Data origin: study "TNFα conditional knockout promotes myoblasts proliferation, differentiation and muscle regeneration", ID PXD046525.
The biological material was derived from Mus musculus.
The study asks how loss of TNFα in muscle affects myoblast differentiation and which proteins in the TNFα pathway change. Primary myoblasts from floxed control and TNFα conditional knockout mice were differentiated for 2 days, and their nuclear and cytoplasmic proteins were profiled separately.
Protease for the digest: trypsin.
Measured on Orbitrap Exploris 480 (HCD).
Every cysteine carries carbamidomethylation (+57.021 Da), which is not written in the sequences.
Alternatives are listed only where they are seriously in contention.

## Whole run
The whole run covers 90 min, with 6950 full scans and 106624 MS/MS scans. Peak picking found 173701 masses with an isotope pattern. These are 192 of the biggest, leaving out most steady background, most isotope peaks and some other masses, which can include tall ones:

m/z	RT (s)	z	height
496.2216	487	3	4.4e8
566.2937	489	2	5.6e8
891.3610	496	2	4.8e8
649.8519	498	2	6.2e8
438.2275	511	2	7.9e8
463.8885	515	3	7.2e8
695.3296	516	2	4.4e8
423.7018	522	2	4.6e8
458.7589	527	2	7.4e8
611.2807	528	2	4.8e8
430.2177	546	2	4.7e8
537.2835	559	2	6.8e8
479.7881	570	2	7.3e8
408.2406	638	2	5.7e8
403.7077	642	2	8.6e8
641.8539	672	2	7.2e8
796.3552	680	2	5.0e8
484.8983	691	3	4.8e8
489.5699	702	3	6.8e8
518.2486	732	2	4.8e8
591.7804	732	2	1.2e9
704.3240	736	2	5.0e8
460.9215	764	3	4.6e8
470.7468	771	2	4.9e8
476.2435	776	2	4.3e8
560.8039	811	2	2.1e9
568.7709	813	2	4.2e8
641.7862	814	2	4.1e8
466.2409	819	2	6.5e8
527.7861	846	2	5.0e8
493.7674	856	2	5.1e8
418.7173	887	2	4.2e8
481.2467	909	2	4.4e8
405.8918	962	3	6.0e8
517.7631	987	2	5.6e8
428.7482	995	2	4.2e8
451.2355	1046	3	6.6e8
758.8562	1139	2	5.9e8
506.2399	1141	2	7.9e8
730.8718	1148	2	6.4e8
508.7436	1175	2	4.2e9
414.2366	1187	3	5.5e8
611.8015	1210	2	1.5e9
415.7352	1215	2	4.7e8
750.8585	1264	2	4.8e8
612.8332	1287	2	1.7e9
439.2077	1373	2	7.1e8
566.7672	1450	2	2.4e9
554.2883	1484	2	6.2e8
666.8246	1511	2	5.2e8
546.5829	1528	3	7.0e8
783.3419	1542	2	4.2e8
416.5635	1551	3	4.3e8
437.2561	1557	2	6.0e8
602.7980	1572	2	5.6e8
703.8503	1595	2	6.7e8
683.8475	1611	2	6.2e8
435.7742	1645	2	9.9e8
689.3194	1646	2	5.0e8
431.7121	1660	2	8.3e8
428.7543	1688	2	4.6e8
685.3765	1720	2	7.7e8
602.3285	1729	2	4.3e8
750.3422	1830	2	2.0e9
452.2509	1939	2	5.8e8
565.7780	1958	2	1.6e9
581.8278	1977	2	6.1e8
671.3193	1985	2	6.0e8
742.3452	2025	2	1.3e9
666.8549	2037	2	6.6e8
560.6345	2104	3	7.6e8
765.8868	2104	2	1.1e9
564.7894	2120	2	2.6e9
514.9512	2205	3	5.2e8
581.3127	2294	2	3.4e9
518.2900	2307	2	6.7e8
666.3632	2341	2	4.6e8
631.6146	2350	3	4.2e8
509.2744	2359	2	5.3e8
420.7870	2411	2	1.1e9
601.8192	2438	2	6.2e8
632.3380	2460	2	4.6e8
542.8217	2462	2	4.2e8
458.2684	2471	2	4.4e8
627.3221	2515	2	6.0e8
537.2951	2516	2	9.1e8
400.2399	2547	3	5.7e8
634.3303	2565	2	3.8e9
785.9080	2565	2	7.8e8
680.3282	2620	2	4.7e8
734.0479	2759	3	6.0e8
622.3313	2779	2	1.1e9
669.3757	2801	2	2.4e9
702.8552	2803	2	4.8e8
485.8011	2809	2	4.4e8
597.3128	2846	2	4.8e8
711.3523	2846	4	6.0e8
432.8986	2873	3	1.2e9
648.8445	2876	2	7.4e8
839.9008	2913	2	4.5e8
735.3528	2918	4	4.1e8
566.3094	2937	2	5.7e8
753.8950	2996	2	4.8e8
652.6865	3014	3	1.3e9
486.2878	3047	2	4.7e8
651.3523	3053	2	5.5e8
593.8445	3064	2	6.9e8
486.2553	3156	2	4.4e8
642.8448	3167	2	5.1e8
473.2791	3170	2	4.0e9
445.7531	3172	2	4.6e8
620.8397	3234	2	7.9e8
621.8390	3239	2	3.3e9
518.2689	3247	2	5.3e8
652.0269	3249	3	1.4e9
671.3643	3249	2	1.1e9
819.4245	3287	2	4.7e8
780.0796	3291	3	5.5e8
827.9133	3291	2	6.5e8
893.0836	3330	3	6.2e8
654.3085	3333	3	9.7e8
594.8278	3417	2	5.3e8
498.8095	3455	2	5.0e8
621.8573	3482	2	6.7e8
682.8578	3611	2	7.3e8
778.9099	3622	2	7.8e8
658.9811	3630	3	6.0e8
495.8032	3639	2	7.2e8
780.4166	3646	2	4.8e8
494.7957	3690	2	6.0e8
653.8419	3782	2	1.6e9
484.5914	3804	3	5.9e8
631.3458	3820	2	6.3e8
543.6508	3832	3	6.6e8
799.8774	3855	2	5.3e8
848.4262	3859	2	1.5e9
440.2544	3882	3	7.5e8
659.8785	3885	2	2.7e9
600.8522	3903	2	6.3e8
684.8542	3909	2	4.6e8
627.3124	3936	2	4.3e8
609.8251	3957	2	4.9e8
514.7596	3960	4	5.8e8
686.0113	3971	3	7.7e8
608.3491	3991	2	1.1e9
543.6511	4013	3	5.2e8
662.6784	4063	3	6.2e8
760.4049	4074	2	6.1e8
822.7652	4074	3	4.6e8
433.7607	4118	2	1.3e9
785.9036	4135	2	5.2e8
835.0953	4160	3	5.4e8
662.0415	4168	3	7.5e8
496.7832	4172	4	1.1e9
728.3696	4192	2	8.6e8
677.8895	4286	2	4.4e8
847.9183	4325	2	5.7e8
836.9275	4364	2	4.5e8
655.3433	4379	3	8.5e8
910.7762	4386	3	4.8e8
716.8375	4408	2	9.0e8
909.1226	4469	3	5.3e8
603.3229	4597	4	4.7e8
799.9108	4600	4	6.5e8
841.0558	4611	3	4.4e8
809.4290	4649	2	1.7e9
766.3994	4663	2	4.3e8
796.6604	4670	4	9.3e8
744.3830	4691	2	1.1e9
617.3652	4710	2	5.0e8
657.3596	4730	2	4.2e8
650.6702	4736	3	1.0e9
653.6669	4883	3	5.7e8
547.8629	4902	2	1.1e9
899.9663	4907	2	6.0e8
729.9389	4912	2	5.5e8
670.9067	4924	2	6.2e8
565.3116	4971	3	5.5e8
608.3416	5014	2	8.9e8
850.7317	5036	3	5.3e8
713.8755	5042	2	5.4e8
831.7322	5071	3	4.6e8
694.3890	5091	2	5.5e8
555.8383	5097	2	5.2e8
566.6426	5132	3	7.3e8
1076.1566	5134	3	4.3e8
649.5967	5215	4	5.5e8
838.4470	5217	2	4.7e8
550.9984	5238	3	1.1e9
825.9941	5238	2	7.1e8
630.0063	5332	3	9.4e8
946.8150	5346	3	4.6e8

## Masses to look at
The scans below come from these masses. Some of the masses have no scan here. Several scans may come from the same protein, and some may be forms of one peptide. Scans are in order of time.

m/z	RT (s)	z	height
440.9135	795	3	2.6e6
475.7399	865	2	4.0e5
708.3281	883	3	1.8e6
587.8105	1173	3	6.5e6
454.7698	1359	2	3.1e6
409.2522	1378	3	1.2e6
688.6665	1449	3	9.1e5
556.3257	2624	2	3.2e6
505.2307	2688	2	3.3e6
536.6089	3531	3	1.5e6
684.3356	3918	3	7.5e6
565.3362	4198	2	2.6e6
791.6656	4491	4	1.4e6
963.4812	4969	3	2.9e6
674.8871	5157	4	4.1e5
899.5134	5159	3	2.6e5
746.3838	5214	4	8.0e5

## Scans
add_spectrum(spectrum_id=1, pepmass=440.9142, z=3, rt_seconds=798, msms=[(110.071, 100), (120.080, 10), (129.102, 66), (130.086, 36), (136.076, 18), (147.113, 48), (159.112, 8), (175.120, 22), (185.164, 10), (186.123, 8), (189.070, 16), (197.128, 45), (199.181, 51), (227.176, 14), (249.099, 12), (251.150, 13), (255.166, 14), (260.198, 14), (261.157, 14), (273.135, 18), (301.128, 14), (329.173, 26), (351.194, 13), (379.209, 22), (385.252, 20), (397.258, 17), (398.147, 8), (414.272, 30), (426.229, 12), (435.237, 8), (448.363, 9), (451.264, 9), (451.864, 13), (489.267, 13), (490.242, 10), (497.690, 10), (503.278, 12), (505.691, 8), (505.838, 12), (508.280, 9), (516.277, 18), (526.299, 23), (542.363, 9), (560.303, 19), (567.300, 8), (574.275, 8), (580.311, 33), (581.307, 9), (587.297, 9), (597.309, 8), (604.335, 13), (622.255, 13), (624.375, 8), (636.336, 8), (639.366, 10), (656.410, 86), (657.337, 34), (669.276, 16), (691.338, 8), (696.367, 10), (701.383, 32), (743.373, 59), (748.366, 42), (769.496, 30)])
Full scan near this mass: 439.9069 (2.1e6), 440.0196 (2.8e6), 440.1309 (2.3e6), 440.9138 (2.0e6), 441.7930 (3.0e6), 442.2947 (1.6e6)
Putative IDs:
  IQHLQPTVQEK: confident, 99%
Source protein: a variant or close relative of 5'-3' exoribonuclease 1 (Xrn1, P97789)
Peak labels:
- 147.11: y1
- 503.28: y4
- 604.34: y5
- 701.38: y6
- 351.19: y6++
- 379.21: b3
- 129.10: y1-H2O
- 130.09: y1-NH3
- 587.30: y5-NH3
- 435.24: prec-NH3+++
- 110.07: imm. H

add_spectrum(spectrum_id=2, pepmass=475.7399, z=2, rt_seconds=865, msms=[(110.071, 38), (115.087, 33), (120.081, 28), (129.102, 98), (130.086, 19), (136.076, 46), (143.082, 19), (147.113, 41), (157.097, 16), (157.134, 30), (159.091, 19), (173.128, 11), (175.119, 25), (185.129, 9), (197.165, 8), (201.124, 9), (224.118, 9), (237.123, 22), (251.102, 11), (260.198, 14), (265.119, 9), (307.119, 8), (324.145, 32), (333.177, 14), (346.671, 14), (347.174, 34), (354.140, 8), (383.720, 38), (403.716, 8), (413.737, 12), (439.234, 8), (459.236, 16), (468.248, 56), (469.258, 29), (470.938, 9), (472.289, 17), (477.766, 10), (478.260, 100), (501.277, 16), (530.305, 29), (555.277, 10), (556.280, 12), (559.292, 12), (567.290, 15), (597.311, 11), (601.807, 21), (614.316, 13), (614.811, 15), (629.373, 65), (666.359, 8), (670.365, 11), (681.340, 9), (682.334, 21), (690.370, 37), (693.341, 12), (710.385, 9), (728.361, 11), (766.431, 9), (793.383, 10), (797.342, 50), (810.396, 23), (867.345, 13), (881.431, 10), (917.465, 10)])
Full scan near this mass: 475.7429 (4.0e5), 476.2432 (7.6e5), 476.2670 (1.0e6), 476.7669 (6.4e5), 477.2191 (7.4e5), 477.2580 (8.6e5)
Putative IDs: not identified

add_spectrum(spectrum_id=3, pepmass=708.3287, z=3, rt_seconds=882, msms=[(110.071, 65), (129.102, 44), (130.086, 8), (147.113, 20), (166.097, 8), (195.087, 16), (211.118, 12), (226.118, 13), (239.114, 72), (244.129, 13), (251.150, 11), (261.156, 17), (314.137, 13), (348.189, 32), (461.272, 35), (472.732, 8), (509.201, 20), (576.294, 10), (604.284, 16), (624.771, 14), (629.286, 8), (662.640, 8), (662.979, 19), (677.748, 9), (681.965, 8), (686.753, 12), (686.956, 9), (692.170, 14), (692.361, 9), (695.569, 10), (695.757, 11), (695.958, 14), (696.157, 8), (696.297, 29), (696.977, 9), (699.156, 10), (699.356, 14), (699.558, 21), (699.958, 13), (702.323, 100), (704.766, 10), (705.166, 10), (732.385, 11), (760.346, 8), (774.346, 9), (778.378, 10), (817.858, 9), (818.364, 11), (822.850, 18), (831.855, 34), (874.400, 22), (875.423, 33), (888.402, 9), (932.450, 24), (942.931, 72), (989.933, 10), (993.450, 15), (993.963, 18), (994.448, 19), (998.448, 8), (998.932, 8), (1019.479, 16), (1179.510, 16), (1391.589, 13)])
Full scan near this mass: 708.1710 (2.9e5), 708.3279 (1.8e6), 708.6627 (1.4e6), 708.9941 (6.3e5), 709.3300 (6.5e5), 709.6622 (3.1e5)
Putative IDs:
  HTHIDKPDCSGPAMDISNK: confident, 99%
Source protein: Transmembrane 9 superfamily member 2 (Tm9sf2, P58021)
Peak labels:
- 147.11: y1
- 261.16: y2
- 348.19: y3
- 461.27: y4
- 576.29: y5
- 778.38: y7
- 875.42: y8
- 932.45: y9
- 1019.48: y10
- 1179.51: y11
- 1391.59: y13
- 696.30: y13++
- 760.35: y14++
- 817.86: y15++
- 874.40: y16++
- 942.93: y17++
- 993.45: y18++
- 662.64: y18+++
- 239.11: b2
- 604.28: b5
- 732.39: b6
- 472.73: b8++
- 624.77: b11++
- 774.35: b14++
- 831.86: b15++
- 888.40: b16++
- 129.10: y1-H2O
- 130.09: y1-NH3
- 244.13: y2-NH3
- 822.85: b15-H2O++
- 211.12: a2
- 702.32: prec-H2O+++
- 226.12: int GPA
- 251.15: int HI
- 110.07: imm. H
- 662.98: y18+++ isotope
- 818.36: y15++ isotope

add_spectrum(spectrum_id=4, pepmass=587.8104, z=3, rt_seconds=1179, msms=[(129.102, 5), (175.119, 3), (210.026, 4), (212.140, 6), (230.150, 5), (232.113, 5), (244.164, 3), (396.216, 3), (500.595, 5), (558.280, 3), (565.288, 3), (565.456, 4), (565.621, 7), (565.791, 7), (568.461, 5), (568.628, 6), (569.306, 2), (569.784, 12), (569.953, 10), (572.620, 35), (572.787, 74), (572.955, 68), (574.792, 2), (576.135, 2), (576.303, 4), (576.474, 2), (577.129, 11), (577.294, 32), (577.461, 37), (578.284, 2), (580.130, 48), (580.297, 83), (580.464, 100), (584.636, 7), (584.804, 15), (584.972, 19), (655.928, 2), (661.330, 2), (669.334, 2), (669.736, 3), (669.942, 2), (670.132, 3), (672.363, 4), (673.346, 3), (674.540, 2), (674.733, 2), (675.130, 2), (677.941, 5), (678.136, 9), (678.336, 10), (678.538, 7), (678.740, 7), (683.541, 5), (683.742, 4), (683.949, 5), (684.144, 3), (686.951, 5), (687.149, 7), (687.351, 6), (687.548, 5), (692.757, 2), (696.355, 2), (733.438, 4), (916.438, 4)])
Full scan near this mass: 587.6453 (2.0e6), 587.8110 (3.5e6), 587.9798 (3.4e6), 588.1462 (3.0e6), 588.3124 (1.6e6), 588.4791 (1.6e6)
Putative IDs: no peptide assigned

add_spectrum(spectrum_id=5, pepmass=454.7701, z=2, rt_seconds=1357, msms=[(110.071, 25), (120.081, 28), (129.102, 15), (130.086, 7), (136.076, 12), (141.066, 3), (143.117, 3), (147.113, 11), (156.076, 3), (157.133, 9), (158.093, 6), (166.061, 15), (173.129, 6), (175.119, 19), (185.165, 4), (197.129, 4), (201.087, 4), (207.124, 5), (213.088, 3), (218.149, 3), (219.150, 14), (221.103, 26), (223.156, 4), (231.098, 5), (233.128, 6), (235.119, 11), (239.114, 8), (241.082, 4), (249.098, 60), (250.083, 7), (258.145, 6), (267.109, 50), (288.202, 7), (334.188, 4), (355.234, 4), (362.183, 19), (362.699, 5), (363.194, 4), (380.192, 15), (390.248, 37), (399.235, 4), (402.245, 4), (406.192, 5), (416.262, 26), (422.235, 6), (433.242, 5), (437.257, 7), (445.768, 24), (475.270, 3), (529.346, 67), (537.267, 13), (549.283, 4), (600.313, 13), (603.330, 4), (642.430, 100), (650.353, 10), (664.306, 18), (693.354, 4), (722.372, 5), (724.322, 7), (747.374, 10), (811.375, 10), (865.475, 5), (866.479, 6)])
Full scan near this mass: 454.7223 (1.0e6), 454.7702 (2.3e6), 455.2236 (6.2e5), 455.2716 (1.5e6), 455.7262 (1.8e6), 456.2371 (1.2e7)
Putative IDs:
  EHLIQLR: confident, 99%
Source protein: TBC1 domain family member 10A (Tbc1d10a, P58802)
Peak labels:
- 175.12: y1
- 288.20: y2
- 416.26: y3
- 529.35: y4
- 642.43: y5
- 390.25: y6++
- 267.11: b2
- 380.19: b3
- 158.09: y1-NH3
- 399.24: y3-NH3
- 249.10: b2-H2O
- 362.18: b3-H2O
- 475.27: b4-H2O
- 603.33: b5-H2O
- 239.11: a2
- 445.77: prec-H2O++
- 355.23: int LIQ
- 110.07: imm. H
Probably co-isolated: VFDM[+15.9949]LNR [z=2] - y3 402.25, y4 549.28, y5 664.31, y6 811.38

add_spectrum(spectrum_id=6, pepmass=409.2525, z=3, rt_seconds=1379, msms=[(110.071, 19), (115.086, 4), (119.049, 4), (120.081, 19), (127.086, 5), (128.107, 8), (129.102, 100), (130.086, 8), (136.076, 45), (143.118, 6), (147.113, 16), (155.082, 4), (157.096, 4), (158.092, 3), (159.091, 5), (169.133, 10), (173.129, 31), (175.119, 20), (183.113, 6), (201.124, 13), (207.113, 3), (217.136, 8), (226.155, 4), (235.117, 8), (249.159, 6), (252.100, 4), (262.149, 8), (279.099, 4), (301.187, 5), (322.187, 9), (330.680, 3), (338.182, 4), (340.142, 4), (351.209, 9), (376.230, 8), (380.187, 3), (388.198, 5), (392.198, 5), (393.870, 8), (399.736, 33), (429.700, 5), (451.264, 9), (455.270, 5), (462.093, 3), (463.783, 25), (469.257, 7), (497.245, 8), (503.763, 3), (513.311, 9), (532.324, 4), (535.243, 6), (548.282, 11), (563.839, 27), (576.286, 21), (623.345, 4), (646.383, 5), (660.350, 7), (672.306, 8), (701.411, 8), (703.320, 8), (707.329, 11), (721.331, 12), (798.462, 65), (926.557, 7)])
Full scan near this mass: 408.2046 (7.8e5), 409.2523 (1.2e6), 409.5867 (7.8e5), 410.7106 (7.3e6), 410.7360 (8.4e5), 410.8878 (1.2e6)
Putative IDs:
  VTVKPHLLYR: confident, 99%
Source protein: a variant or close relative of 5'-3' exoribonuclease 1 (Xrn1, P97789)
Peak labels:
- 175.12: y1
- 338.18: y2
- 451.26: y3
- 701.41: y5
- 351.21: y5++
- 798.46: y6
- 399.74: y6++
- 926.56: y7
- 463.78: y7++
- 513.31: y8++
- 563.84: y9++
- 376.23: y9+++
- 201.12: b2
- 158.09: y1-NH3
- 455.27: y7-NH3++
- 183.11: b2-H2O
- 173.13: a2
- 226.16: int KP
- 235.12: int PH
- 110.07: imm. H
- 136.08: imm. Y

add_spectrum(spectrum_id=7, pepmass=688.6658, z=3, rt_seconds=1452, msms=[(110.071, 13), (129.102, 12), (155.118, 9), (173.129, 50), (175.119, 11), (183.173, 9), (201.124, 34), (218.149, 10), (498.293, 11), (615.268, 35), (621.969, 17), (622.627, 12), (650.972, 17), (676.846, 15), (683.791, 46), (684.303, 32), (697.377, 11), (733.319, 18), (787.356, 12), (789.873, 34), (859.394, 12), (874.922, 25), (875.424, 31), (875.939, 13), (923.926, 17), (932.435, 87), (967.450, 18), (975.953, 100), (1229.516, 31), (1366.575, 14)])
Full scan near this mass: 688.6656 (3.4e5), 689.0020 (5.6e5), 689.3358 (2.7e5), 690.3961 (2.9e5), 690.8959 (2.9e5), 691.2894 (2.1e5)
Putative IDs:
  LSN[+0.9840]GLLVHGPQCHSESEAK: confident, 98%
Source protein: 5'-3' exoribonuclease 1 (Xrn1, P97789)
Peak labels:
- 218.15: y2
- 787.36: y7
- 1229.52: y11
- 615.27: y11++
- 1366.58: y12
- 683.79: y12++
- 733.32: y13++
- 789.87: y14++
- 874.92: y16++
- 932.44: y17++
- 975.95: y18++
- 650.97: y18+++
- 201.12: b2
- 859.39: b16++
- 923.93: b17++
- 129.10: y1-H2O
- 967.45: y18-NH3++
- 173.13: a2
- 110.07: imm. H
- 875.42: y16++ isotope

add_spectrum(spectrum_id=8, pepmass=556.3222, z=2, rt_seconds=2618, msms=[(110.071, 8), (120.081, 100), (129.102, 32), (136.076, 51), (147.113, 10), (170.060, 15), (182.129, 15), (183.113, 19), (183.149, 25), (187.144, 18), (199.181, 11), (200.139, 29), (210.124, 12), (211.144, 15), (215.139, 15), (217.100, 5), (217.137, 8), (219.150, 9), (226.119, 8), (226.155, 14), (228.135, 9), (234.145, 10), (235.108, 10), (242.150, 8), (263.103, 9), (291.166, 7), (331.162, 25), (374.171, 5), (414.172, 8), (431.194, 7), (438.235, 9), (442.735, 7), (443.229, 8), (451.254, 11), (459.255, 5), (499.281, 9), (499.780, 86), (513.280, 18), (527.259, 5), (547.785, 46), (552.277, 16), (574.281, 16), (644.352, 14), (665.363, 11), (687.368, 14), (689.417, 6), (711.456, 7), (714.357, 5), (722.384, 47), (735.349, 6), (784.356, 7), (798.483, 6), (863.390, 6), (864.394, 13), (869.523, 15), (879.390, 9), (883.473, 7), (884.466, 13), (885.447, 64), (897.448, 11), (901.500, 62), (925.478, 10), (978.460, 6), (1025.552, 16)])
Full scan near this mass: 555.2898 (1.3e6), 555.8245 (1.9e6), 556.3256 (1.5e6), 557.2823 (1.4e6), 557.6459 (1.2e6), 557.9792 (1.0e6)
Putative IDs:
  LPPDAALLSSK: confident, 99%
Source protein: TBC1 domain family member 10A (Tbc1d10a, P58802)
Peak labels:
- 147.11: y1
- 234.15: y2
- 689.42: y7
- 901.50: y9
- 451.25: y9++
- 499.78: y10++
- 211.14: b2
- 129.10: y1-H2O
- 884.47: y9-NH3
- 442.74: y9-NH3++
- 183.15: a2
Probably co-isolated: FDDPKFEVIDKPQS [z=3] - b2 263.10, y3 331.16, y4 459.26, y5 574.28, y6 687.37, b7 879.39, b8 978.46

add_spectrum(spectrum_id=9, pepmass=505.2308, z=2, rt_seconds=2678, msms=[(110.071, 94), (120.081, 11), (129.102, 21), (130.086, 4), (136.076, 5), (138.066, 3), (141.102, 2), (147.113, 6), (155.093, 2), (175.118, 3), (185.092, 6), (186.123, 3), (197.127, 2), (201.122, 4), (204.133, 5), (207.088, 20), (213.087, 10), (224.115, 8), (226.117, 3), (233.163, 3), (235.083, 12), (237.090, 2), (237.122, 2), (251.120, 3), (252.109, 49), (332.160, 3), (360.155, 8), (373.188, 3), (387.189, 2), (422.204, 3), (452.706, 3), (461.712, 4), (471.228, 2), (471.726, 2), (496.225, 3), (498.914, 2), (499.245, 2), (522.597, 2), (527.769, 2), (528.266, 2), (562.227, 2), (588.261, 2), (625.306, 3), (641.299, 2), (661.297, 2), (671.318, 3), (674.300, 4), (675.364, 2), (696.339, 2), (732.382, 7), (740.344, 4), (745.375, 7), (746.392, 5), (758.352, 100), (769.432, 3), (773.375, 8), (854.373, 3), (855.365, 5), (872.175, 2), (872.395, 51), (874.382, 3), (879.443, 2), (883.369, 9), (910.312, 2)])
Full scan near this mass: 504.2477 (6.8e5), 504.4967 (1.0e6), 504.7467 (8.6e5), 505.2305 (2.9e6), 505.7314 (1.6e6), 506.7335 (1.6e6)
Putative IDs:
  HNMEFGFK: fairly confident, 85%
  anything else: doubtful, 15%
Source protein: Serpin A12 (Serpina12, Q7TMF5)
Peak labels:
- 147.11: y1
- 758.35: y6
- 872.40: y7
- 252.11: b2
- 129.10: y1-H2O
- 130.09: y1-NH3
- 740.34: y6-H2O
- 854.37: y7-H2O
- 855.37: y7-NH3
- 235.08: b2-NH3
- 224.12: a2
- 496.23: prec-H2O++
- 110.07: imm. H
- 120.08: imm. F

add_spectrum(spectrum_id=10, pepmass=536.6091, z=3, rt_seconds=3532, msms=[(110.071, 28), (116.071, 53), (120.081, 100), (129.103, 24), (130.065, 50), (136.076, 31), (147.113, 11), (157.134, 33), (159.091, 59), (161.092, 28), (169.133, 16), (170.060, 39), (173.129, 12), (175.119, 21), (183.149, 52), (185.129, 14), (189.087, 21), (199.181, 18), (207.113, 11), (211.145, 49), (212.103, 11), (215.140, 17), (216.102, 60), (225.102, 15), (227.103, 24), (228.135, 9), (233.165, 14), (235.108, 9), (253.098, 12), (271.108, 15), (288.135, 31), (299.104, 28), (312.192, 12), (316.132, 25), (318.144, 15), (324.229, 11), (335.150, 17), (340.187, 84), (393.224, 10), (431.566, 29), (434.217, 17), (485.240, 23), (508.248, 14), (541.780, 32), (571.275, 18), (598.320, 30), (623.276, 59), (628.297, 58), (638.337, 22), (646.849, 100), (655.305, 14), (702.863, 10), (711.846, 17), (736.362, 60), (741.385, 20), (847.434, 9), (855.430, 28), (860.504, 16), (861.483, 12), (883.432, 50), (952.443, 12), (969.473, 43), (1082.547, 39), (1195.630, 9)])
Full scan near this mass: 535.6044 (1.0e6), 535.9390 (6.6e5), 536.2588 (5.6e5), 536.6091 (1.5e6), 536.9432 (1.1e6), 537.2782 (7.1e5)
Putative IDs:
  WEPLLNNLGHVCR: confident, 99%
Source protein: Cell division cycle protein 16 homolog (Cdc16, Q8R349)
Peak labels:
- 175.12: y1
- 335.15: y2
- 434.22: y3
- 571.28: y4
- 628.30: y5
- 741.39: y6
- 855.43: y7
- 969.47: y8
- 485.24: y8++
- 1082.55: y9
- 541.78: y9++
- 1195.63: y10
- 598.32: y10++
- 646.85: y11++
- 431.57: y11+++
- 316.13: b2
- 952.44: y8-NH3
- 638.34: y11-NH3++
- 702.86: y12-NH3++
- 508.25: b4-H2O
- 736.36: b6-NH3
- 288.14: a2
- 324.23: int PLL
- 340.19: int EPL
- 110.07: imm. H
- 159.09: imm. W

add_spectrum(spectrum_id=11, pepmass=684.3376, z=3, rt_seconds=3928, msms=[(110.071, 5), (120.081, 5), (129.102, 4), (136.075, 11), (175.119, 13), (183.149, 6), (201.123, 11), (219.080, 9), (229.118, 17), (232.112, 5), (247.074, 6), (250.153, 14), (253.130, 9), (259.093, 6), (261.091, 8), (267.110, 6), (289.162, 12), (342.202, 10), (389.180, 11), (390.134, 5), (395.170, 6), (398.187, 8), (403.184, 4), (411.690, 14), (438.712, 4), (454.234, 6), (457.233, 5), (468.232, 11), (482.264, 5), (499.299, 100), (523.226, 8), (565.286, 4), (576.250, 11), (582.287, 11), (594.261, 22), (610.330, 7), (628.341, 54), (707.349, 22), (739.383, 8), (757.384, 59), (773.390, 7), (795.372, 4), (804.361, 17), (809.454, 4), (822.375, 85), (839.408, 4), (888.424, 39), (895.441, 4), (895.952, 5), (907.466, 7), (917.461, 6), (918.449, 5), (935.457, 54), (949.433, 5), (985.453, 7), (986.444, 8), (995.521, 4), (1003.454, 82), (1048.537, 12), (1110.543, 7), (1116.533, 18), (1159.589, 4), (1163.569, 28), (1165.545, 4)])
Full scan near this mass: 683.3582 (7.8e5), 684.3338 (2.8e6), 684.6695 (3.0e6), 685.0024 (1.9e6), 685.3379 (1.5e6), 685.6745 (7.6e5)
Putative IDs:
  EHQQALDILDMEEPINR: confident, 99%
Source protein: Cell division cycle protein 16 homolog (Cdc16, Q8R349)
Peak labels:
- 175.12: y1
- 289.16: y2
- 499.30: y4
- 250.15: y4++
- 628.34: y5
- 757.38: y6
- 888.42: y7
- 1003.45: y8
- 1116.53: y9
- 267.11: b2
- 395.17: b3
- 523.23: b4
- 594.26: b5
- 707.35: b6
- 822.38: b7
- 411.69: b7++
- 935.46: b8
- 468.23: b8++
- 1048.54: b9
- 1163.57: b10
- 582.29: b10++
- 610.33: y5-H2O
- 576.25: b5-H2O
- 804.36: b7-H2O
- 907.47: a8
- 201.12: int LD-CO
- 219.08: int DM-CO
- 229.12: int LD
- 247.07: int DM
- 259.09: int EE
- 261.09: int ME
- 342.20: int LDI
- 390.13: int MEE
- 457.23: int DILD
- 110.07: imm. H

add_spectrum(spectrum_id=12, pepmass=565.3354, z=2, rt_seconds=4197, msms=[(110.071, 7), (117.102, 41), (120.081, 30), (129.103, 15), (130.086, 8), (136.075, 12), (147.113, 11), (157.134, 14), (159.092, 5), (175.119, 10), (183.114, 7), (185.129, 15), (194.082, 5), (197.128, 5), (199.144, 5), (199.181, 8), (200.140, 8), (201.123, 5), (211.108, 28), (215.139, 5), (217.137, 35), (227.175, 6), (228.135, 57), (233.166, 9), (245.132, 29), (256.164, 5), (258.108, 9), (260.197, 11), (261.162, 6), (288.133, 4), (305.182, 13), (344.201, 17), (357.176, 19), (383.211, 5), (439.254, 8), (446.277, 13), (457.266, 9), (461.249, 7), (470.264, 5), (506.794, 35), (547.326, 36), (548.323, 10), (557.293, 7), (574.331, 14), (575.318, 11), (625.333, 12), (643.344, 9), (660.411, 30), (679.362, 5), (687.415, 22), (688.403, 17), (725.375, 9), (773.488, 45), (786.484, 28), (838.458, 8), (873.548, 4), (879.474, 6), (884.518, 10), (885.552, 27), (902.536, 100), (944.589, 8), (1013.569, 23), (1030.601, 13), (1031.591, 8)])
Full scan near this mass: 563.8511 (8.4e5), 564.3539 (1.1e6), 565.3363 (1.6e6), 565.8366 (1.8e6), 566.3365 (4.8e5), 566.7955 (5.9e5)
Putative IDs:
  VQEIITWLK: confident, 99%
Source protein: 5'-3' exoribonuclease 1 (Xrn1, P97789)
Peak labels:
- 147.11: y1
- 260.20: y2
- 446.28: y3
- 547.33: y4
- 660.41: y5
- 773.49: y6
- 902.54: y7
- 1030.60: y8
- 228.14: b2
- 357.18: b3
- 470.26: b4
- 129.10: y1-H2O
- 130.09: y1-NH3
- 884.52: y7-H2O
- 1013.57: y8-NH3
- 506.79: y8-H2O++
- 211.11: b2-NH3
- 200.14: a2
- 197.13: int IT-H2O
- 199.18: int II-CO
- 215.14: int IT
- 227.18: int II
- 258.11: int QE
- 288.13: int TW
- 457.27: int EIIT
- 159.09: imm. W

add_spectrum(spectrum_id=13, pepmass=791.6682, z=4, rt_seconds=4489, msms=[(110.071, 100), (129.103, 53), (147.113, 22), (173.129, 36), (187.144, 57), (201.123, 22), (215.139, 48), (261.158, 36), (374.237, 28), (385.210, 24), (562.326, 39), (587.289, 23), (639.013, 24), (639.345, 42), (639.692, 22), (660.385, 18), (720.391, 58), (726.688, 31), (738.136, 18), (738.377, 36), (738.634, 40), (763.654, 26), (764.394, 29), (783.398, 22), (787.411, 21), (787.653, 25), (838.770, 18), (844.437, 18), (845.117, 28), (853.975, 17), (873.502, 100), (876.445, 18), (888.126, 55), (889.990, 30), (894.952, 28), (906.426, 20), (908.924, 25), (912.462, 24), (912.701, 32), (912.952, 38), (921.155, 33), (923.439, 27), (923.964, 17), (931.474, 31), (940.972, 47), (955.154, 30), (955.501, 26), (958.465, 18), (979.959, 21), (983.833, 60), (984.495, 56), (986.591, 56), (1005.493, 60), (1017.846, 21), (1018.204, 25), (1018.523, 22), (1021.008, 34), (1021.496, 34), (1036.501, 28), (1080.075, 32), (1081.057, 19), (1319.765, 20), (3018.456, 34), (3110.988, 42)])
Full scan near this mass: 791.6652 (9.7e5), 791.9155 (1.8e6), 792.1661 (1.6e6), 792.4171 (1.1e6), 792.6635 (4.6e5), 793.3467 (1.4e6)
Putative IDs:
  LTSTVMEKDPFHANCLPVHIGTLVELNK: fairly confident, 90%
Source protein: Cell division cycle protein 16 homolog (Cdc16, Q8R349)
Peak labels:
- 147.11: y1
- 261.16: y2
- 374.24: y3
- 873.50: y8
- 986.59: y9
- 562.33: y10++
- 1319.77: y12
- 660.39: y12++
- 853.98: y15++
- 639.01: y17+++
- 1080.08: y19++
- 720.39: y19+++
- 844.44: y22+++
- 888.13: y23+++
- 921.16: y24+++
- 983.83: y26+++
- 215.14: b2
- 1005.49: b9
- 1021.01: b18++
- 726.69: b19+++
- 764.39: b20+++
- 783.40: b21+++
- 129.10: y1-H2O
- 385.21: b4-H2O
- 187.14: a2
- 787.41: prec-NH3++++
- 173.13: int TV-CO
- 201.12: int TV
- 110.07: imm. H
- 639.35: y17+++ isotope

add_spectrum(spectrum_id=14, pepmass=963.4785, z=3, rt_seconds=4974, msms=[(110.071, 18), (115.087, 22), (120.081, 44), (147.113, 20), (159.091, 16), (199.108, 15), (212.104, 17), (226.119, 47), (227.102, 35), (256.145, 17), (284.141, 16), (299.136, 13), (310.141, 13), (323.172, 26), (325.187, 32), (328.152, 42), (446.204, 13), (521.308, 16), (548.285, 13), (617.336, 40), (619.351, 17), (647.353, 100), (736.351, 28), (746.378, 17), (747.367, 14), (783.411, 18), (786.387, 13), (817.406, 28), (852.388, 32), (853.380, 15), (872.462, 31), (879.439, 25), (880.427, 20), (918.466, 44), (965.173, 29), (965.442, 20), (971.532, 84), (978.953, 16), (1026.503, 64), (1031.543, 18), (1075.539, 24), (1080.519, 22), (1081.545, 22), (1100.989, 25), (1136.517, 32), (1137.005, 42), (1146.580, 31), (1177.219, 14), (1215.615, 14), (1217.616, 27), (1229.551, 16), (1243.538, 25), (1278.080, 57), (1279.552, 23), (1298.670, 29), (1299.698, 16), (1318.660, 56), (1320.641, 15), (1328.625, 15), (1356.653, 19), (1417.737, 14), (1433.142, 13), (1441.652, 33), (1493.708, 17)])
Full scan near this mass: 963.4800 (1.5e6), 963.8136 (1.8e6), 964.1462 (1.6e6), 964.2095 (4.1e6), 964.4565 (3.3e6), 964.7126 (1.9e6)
Putative IDs:
  GETHQGVGLFPSNFVTADLTAEPEMIK: fairly confident, 90%
Source protein: Signal transducing adapter molecule 1 (Stam, P70297)
Peak labels:
- 147.11: y1
- 617.34: y5
- 746.38: y6
- 817.41: y7
- 918.47: y8
- 1031.54: y9
- 1146.58: y10
- 1217.62: y11
- 1318.66: y12
- 1417.74: y13
- 879.44: b9
- 1026.50: b10
- 736.35: b14++
- 1081.55: y20-H2O++
- 299.14: int PSN
- 446.20: int FPSN
- 110.07: imm. H
- 120.08: imm. F
Probably co-isolated: NPLPPQPQVPETPWADEGGSVYHLTDEDFDQFVK [z=4] - b2 212.10, b3 325.19, y4 521.31, b6 647.35, y6 783.41, b8 872.46, b9 971.53, b12 1298.67

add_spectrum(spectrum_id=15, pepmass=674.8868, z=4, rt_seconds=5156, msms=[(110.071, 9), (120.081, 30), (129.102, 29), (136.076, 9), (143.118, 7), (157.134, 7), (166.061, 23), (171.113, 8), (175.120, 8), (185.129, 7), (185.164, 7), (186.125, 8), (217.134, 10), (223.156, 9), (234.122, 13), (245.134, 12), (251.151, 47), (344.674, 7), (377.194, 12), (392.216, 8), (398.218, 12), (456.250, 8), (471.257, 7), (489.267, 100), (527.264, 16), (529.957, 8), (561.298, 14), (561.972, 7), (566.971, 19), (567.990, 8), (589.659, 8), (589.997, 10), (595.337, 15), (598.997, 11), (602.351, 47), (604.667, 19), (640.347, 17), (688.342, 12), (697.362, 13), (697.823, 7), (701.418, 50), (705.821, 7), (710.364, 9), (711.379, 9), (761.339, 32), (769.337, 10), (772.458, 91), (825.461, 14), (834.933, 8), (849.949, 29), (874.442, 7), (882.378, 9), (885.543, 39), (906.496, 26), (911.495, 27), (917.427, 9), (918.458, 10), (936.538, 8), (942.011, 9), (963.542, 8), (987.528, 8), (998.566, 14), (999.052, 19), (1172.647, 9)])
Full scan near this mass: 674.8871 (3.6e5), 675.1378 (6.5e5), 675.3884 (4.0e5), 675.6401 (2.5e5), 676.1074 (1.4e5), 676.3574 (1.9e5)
Putative IDs:
  IHFELGKPFKPFEQLLAVLPSASK: confident, 99%
Source protein: 5'-3' exoribonuclease 1 (Xrn1, P97789)
Peak labels:
- 392.22: y4
- 489.27: y5
- 245.13: y5++
- 602.35: y6
- 701.42: y7
- 772.46: y8
- 885.54: y9
- 936.54: y17++
- 251.15: b2
- 398.22: b3
- 527.26: b4
- 640.35: b5
- 697.36: b6
- 825.46: b7
- 849.95: b14++
- 566.97: b14+++
- 906.50: b15++
- 604.67: b15+++
- 998.57: b17++
- 129.10: y1-H2O
- 471.26: y5-H2O
- 223.16: a2
- 143.12: int LG-CO
- 157.13: int LA-CO
- 171.11: int LG
- 185.13: int LA
- 186.13: int GK
- 110.07: imm. H
- 120.08: imm. F

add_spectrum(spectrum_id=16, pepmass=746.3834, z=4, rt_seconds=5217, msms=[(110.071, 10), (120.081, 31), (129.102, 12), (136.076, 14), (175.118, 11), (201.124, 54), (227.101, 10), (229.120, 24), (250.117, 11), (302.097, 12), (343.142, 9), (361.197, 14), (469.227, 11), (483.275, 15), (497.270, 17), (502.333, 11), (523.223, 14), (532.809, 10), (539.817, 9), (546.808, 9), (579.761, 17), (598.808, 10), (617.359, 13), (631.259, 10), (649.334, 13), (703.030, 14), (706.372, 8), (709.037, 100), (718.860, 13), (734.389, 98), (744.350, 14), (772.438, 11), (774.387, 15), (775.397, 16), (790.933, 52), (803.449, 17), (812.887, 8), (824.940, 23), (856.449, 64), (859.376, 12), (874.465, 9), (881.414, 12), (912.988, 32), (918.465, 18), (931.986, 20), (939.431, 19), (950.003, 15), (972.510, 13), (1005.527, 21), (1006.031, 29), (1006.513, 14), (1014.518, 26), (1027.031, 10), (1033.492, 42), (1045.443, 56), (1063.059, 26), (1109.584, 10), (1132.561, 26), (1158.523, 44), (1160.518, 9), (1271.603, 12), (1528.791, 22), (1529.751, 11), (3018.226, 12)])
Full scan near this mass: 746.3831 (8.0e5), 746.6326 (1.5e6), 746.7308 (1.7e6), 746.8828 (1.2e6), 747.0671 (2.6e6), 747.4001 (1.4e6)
Putative IDs:
  HCLYGLDADLIMLGLTSHEAHFSLLR: confident, 99%
Source protein: 5'-3' exoribonuclease 1 (Xrn1, P97789)
Peak labels:
- 175.12: y1
- 772.44: y6
- 972.51: y8
- 1109.58: y9
- 598.81: y10++
- 649.33: y11++
- 734.39: y13++
- 790.93: y14++
- 856.45: y15++
- 912.99: y16++
- 1027.03: y18++
- 631.26: b5
- 744.35: b6
- 859.38: b7
- 1045.44: b9
- 523.22: b9++
- 1158.52: b10
- 579.76: b10++
- 1271.60: b11
- 201.12: int SL
- 302.10: int DAD
- 110.07: imm. H
- 120.08: imm. F
- 136.08: imm. Y
Probably co-isolated: IPEELKPWLVDDWDLITR [z=3] - b4 469.23, y4 502.33, y5 617.36, y7 918.47, y8 1033.49, y9 1132.56

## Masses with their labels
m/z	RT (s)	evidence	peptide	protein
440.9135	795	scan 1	IQHLQPTVQEK	a variant or close relative of Xrn1
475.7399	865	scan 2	not assigned	-
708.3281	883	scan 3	HTHIDKPDCSGPAMDISNK	Tm9sf2
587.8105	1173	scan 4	not assigned	-
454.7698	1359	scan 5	EHLIQLR	Tbc1d10a
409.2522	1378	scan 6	VTVKPHLLYR	a variant or close relative of Xrn1
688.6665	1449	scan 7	LSN[+0.9840]GLLVHGPQCHSESEAK	Xrn1
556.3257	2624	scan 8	LPPDAALLSSK	Tbc1d10a
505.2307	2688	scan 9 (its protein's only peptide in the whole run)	HNMEFGFK	Serpina12 (rests on one peptide)
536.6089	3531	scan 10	WEPLLNNLGHVCR	Cdc16
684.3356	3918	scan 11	EHQQALDILDMEEPINR	Cdc16
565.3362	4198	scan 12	VQEIITWLK	Xrn1
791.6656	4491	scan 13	LTSTVMEKDPFHANCLPVHIGTLVELNK	Cdc16
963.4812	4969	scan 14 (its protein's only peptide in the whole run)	GETHQGVGLFPSNFVTADLTAEPEMIK	Stam (rests on one peptide)
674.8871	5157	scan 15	IHFELGKPFKPFEQLLAVLPSASK	Xrn1
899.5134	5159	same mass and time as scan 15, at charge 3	IHFELGKPFKPFEQLLAVLPSASK	Xrn1
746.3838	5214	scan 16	HCLYGLDADLIMLGLTSHEAHFSLLR	Xrn1

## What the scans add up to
- Scans 1, 6, 7, 12, 15 and 16: 6 peptides of 5'-3' exoribonuclease 1 (Xrn1, P97789) or of its close relatives.
- Scans 5 and 8: 2 peptides of TBC1 domain family member 10A (Tbc1d10a, P58802). These scans cover residues 364-370 and 412-422 of its 500 residues.
- Scans 10, 11 and 13: 3 peptides of Cell division cycle protein 16 homolog (Cdc16, Q8R349). These scans cover residues 85-101, 253-280 and 444-456 of its 620 residues.